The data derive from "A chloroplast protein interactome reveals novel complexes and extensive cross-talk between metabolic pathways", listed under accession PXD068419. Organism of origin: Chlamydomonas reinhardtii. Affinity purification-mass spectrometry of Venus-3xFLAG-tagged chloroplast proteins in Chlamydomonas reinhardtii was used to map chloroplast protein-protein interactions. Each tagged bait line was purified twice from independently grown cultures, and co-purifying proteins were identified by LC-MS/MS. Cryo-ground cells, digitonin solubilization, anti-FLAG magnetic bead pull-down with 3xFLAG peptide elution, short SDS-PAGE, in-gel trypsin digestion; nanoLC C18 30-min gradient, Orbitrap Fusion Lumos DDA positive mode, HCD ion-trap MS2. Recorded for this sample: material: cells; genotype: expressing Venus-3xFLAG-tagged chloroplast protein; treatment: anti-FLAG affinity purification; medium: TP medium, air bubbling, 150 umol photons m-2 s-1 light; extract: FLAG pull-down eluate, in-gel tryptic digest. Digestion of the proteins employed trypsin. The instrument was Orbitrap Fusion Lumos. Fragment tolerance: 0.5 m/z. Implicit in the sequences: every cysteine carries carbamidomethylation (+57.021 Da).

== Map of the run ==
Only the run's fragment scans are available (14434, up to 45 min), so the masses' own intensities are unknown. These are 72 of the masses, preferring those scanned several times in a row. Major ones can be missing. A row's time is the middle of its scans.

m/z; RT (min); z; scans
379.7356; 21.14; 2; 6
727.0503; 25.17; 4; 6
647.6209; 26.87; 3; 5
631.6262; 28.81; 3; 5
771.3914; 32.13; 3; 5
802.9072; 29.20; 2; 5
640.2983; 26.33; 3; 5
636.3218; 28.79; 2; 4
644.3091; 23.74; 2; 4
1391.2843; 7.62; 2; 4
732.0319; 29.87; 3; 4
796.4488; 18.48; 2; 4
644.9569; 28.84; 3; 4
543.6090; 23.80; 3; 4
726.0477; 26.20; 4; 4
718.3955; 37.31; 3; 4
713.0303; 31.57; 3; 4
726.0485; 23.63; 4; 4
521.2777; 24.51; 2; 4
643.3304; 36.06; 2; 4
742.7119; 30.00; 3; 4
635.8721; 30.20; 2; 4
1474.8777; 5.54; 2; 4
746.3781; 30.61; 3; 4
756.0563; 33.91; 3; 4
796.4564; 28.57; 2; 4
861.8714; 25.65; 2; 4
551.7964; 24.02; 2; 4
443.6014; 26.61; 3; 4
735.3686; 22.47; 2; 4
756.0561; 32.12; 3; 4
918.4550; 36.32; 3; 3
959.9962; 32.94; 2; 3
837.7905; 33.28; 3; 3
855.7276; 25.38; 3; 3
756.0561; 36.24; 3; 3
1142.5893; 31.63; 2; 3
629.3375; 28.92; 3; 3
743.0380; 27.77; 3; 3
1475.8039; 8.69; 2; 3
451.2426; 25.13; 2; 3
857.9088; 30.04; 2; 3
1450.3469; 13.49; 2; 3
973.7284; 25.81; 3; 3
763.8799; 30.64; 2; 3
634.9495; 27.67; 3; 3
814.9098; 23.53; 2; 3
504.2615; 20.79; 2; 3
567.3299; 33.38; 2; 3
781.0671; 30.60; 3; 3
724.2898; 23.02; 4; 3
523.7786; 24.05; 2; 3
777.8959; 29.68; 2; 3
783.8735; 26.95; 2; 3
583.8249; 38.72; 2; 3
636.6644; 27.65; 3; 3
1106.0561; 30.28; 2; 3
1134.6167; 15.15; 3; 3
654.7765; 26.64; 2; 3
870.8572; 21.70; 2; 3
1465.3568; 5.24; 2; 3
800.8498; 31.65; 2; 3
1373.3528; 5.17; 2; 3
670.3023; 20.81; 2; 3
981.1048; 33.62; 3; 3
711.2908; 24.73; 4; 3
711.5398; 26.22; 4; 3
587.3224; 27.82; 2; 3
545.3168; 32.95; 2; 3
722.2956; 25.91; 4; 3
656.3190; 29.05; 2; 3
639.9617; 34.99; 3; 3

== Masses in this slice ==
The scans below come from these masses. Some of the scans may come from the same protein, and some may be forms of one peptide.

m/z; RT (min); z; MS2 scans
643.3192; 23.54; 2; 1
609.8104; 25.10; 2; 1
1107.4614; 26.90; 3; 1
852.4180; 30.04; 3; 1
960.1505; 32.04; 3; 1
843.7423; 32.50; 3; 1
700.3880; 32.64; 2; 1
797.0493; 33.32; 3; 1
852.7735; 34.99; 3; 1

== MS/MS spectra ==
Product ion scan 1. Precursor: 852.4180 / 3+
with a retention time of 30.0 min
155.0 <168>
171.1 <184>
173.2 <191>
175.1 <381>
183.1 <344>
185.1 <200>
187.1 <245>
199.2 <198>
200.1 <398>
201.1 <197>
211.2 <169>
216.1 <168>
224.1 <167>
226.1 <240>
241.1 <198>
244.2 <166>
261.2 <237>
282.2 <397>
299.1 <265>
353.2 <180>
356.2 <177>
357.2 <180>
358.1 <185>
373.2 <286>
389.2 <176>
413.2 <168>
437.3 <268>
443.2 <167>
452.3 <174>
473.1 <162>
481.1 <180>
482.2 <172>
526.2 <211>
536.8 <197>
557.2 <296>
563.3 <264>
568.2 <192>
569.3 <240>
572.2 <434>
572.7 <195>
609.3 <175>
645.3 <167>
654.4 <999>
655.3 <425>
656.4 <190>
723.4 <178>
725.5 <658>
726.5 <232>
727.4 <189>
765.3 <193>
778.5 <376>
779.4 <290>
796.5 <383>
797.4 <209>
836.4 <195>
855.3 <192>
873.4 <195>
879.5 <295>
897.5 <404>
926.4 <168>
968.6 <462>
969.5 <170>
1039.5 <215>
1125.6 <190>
Annotated peaks:
654.4  y6
725.5  y7
968.6  y10
572.2  b12++
655.3  y6 iso1
897.5  y9
200.1  a2
282.2  b3-NH3
796.5  y8
175.1  y1
557.2  y5
879.5  y9-H2O
373.2  y3
299.1  b3
187.1  y3++
569.3  b6-NH3
726.5  y7 iso1
1039.5  y11
797.4  y8 iso1
873.4  b9
568.2  b6-H2O
855.3  b9-H2O
356.2  y3-NH3
969.5  y10 iso1
926.4  b10-H2O
Top hit: QVAADTGDDAQAMELAATAAPLAPTR (fairly high, 90%)
Source protein: SAP domain-containing protein (CHLRE_15g635650v5, A0A0M5MUP5)

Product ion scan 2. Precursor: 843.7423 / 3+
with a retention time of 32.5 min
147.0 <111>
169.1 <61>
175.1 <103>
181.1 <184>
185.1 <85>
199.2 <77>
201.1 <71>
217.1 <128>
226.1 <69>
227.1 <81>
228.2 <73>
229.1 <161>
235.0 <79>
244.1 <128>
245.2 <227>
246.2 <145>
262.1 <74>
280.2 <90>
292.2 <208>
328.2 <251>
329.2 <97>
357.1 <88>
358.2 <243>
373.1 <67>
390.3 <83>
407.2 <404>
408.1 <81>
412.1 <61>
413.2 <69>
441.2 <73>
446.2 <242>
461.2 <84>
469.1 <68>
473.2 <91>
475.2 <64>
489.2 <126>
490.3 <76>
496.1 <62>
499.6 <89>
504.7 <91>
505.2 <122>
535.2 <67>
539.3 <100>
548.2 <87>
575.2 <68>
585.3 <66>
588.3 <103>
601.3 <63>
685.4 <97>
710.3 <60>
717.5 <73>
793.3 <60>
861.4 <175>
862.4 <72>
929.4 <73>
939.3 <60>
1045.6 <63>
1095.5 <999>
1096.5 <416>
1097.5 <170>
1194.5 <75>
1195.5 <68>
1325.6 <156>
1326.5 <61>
Annotated peaks:
1095.5  y11
1096.5  y11 iso1
407.2  b3
358.2  y3-NH3
446.2  y4
292.2  b2
861.4  y9
229.1  y2-NH3
1325.6  y13
175.1  y1
539.3  y11-H2O++
499.6  y10++
548.2  y11++
408.1  b3 iso1
1194.5  y12
862.4  y9 iso1
1195.5  y12 iso1
1326.5  y13 iso1
793.3  y15++
Top hit: YQDLVVEPFLMVPHGEGGDAEAR (high, 99%)
Source protein: SAP domain-containing protein (CHLRE_15g635650v5, A0A0M5MUP5)

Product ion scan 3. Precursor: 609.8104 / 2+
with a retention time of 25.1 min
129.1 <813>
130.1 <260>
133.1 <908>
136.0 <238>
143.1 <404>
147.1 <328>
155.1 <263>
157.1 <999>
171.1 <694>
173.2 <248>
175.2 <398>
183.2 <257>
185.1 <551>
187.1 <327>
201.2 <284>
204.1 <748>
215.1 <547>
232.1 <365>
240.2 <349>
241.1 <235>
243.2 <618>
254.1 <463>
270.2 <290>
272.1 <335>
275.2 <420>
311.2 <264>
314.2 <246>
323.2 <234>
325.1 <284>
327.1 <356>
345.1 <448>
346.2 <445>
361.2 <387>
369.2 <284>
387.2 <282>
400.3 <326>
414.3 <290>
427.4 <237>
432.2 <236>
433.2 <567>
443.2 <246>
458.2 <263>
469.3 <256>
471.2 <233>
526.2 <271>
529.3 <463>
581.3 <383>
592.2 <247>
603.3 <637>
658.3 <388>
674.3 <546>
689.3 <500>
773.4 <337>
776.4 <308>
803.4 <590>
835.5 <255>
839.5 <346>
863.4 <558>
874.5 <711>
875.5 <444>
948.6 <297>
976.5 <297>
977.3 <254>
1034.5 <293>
Annotated peaks:
157.1  a2
129.1  y1-H2O
204.1  y2
874.5  y10
603.3  y7
803.4  y9
433.2  y5
185.1  b2
674.3  y8
345.1  b3
346.2  y4
875.5  y10 iso1
275.2  y3
327.1  b3-H2O
147.1  y1
1034.5  y11
Top hit: ALCAEAGLSAAGK (high, 99%)
Source protein: SAP domain-containing protein (CHLRE_15g635650v5, A0A0M5MUP5)

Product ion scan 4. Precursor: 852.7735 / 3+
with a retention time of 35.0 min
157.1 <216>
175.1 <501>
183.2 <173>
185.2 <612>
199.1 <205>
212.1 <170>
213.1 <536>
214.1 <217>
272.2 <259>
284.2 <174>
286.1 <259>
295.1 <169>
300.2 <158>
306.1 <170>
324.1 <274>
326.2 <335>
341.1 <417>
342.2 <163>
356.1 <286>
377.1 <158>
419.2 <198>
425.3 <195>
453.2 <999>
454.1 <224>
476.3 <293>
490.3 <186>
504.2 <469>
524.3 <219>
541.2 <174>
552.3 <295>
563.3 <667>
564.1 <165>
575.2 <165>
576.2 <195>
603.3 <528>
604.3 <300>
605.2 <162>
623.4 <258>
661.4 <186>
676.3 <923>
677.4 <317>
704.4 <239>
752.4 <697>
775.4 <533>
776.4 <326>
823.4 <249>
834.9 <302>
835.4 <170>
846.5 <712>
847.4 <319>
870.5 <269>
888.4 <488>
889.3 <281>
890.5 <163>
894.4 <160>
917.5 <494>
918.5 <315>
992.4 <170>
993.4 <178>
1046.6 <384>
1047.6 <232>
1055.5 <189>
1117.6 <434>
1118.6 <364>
Annotated peaks:
676.3  y6
846.5  y8
563.3  y5
185.2  b2
775.4  y7
175.1  y1
917.5  y9
888.4  b9
1117.6  y11
1046.6  y10
1118.6  y11 iso1
776.4  y7 iso1
847.4  y8 iso1
677.4  y6 iso1
918.5  y9 iso1
834.9  y16++
476.3  y4
889.3  b9 iso1
870.5  b9-H2O
286.1  b3
1047.6  y10 iso1
157.1  y1-H2O or a2
306.1  y2
564.1  y5 iso1
377.1  y3
Top hit: ALTPGGEYVPPEEVAEAAVLSVAMR (high, 99%)
Source protein: SAP domain-containing protein (CHLRE_15g635650v5, A0A0M5MUP5)

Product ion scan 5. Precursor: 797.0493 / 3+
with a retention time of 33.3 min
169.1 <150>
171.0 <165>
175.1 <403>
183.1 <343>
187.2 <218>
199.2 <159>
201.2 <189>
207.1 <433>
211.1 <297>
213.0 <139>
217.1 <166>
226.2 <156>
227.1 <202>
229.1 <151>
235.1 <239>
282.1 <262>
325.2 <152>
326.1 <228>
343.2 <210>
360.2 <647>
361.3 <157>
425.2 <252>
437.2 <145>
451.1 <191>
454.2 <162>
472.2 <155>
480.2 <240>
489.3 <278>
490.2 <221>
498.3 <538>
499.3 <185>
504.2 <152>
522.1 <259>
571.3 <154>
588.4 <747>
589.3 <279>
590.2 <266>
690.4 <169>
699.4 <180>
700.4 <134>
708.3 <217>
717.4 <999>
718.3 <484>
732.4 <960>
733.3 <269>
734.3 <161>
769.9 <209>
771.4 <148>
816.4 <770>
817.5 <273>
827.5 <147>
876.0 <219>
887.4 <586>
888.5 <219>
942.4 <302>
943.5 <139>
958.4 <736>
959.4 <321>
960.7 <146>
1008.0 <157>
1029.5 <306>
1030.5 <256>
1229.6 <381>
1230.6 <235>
Annotated peaks:
717.4  y6
732.4  b7
816.4  y7
588.4  y5
958.4  y9
360.2  y3
887.4  y8
718.3  y6 iso1
207.1  a2
175.1  y1
1229.6  b12
959.4  y9 iso1
1029.5  y10
942.4  b9
589.3  y5 iso1
489.3  y4
817.5  y7 iso1
733.3  b7 iso1
522.1  b5
235.1  b2
1230.6  b12 iso1
888.5  y8 iso1
343.2  y3-NH3
699.4  y6-H2O
217.1  b2-H2O
361.3  y3 iso1
472.2  y4-NH3
571.3  y5-NH3
504.2  b5-H2O
943.5  b9 iso1
Top hit: AYGDDPLPLATDMAAAVEVEGQR (high, 99%)
Source protein: SAP domain-containing protein (CHLRE_15g635650v5, A0A0M5MUP5)

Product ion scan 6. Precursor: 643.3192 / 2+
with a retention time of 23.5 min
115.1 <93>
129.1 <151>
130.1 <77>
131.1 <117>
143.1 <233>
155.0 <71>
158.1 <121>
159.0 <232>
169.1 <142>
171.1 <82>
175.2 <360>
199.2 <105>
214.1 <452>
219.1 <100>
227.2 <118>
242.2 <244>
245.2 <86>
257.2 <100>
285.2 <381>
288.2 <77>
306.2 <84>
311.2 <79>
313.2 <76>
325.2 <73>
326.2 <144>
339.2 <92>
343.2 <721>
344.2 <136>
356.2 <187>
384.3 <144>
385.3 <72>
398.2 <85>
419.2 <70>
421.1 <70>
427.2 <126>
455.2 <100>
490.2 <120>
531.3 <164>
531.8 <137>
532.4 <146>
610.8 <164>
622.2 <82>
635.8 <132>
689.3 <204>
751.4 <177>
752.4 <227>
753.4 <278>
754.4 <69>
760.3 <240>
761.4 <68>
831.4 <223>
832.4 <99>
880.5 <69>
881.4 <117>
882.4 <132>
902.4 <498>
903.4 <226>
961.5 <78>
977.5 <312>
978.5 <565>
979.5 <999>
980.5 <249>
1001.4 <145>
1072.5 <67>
Annotated peaks:
343.2  y3
902.4  y9
214.1  b3
285.2  b4
175.2  y1
760.3  y7
143.1  b2
903.4  y9 iso1
831.4  y8
689.3  y6
356.2  a5
1001.4  y10
384.3  b5
326.2  y3-NH3
427.2  a6
158.1  y1-NH3
257.2  a4
455.2  b6
832.4  y8 iso1
115.1  a2
325.2  y3-H2O
761.4  y7 iso1
1072.5  y11
Top hit: AAAAVAAAACDPAR (high, 99%)
Source protein: SAP domain-containing protein (CHLRE_15g635650v5, A0A0M5MUP5)

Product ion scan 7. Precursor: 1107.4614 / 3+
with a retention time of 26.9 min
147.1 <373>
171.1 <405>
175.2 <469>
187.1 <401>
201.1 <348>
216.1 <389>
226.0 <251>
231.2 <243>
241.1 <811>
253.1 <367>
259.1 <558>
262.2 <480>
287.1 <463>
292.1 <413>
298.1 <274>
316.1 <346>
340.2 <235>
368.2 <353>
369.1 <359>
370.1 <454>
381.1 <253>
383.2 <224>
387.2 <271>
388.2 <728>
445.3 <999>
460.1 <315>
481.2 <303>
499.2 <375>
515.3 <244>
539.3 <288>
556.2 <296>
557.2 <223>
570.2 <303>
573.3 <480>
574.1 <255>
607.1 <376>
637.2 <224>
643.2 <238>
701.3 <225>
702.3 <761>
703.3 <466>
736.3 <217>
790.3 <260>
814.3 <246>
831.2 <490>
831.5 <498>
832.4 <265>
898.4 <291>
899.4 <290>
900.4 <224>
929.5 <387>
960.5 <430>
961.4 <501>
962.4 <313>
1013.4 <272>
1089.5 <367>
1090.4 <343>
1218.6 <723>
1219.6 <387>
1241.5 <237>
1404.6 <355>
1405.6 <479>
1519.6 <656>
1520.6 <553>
Annotated peaks:
445.3  y5
702.3  y7
388.2  y4
1218.6  y11
1519.6  y14
1520.6  y14 iso1
831.5  y8
573.3  y6
175.2  y1
960.5  y9
216.1  b3
1219.6  y11 iso1
929.5  b10
1089.5  y10
1404.6  y13
368.2  b5-H2O
556.2  y6-NH3
832.4  y8 iso1
814.3  y8-NH3
515.3  b6
701.3  b8
Top hit: SGAVAEGEVEAGEEEEEVDGEEEEEEQGGGVR (fairly high, 90%)
Source protein: SAP domain-containing protein (CHLRE_15g635650v5, A0A0M5MUP5)

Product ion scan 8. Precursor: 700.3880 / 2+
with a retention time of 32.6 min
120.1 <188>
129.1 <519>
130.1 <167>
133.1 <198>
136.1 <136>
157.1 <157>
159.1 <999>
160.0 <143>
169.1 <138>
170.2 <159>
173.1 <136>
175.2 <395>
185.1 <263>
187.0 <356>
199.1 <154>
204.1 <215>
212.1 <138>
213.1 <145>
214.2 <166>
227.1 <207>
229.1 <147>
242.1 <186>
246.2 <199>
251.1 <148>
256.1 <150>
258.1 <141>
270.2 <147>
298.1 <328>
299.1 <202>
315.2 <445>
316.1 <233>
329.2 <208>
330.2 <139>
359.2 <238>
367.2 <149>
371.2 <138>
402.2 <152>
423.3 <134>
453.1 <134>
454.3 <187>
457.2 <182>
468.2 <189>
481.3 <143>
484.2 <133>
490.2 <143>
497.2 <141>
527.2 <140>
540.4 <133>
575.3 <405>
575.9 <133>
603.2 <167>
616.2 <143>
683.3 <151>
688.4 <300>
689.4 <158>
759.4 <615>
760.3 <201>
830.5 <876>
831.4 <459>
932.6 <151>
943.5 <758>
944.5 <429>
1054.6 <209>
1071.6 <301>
Annotated peaks:
159.1  immonium W
830.5  y8
943.5  y9
759.4  y7
831.4  y8 iso1
944.5  y9 iso1
575.3  y5
175.2  y1
1071.6  y10
688.4  y6
359.2  y3
329.2  b3
760.3  y7 iso1
246.2  y2
457.2  b4
689.4  y6 iso1
157.1  y1-H2O
229.1  y2-NH3
Top hit: AAWQLAAISELAR (high, 99%)
Source protein: SAP domain-containing protein (CHLRE_15g635650v5, A0A0M5MUP5)

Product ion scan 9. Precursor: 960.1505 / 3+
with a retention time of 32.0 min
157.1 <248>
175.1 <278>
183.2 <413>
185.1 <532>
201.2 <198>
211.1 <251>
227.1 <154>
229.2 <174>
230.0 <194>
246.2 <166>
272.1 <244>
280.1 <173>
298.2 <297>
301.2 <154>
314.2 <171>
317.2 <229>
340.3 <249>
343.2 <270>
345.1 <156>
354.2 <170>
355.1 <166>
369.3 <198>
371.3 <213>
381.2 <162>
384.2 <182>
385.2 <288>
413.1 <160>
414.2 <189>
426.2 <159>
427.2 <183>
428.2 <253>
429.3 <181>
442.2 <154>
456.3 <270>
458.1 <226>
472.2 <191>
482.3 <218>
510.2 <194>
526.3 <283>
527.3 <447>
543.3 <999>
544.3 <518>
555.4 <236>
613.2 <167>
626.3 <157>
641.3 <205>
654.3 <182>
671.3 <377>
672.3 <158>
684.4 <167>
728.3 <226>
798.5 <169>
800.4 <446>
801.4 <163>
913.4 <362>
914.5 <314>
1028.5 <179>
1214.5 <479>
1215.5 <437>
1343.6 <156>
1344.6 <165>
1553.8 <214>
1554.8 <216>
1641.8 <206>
Annotated peaks:
543.3  y5
185.1  b2
1214.5  y11
527.3  a6
800.4  y7
1215.5  y11 iso1
671.3  y6
913.4  y8
385.2  b4
526.3  y5-NH3
175.1  y1
456.3  b5
428.2  y4-H2O or a5
157.1  y1-H2O or a2
272.1  y5++
555.4  b6
317.2  y3
1554.8  y14 iso1
1553.8  y14
654.3  y6-NH3 or b14-H2O++
1028.5  y9
314.2  b3
798.5  b9
246.2  y2
801.4  y7 iso1
672.3  y6 iso1
626.3  b7
1343.6  y12
Top hit: LAEAAVAGDIDLVSPLEGEDLEQPEAAR (high, 99%)
Source protein: SAP domain-containing protein (CHLRE_15g635650v5, A0A0M5MUP5)

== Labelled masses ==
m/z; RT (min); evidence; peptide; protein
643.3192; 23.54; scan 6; AAAAVAAAACDPAR; SAP domain-containing protein (A0A0M5MUP5)
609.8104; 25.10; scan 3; ALCAEAGLSAAGK; SAP domain-containing protein (A0A0M5MUP5)
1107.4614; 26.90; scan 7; SGAVAEGEVEAGEEEEEVDGEEEEEEQGGGVR; SAP domain-containing protein (A0A0M5MUP5)
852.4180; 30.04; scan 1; QVAADTGDDAQAMELAATAAPLAPTR; SAP domain-containing protein (A0A0M5MUP5)
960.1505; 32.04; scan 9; LAEAAVAGDIDLVSPLEGEDLEQPEAAR; SAP domain-containing protein (A0A0M5MUP5)
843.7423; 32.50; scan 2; YQDLVVEPFLMVPHGEGGDAEAR; SAP domain-containing protein (A0A0M5MUP5)
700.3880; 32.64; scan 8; AAWQLAAISELAR; SAP domain-containing protein (A0A0M5MUP5)
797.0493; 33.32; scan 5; AYGDDPLPLATDMAAAVEVEGQR; SAP domain-containing protein (A0A0M5MUP5)
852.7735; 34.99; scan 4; ALTPGGEYVPPEEVAEAAVLSVAMR; SAP domain-containing protein (A0A0M5MUP5)

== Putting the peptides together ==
- Scans 1, 2, 3, 4, 5, 6, 7, 8 and 9: 9 peptides of SAP domain-containing protein (CHLRE_15g635650v5, A0A0M5MUP5). These scans cover residues 152-164, 172-199, 599-612, 1332-1356, 1458-1480, 1546-1558, 1799-1830, 1989-2014 and 2046-2068 of its 2794 residues.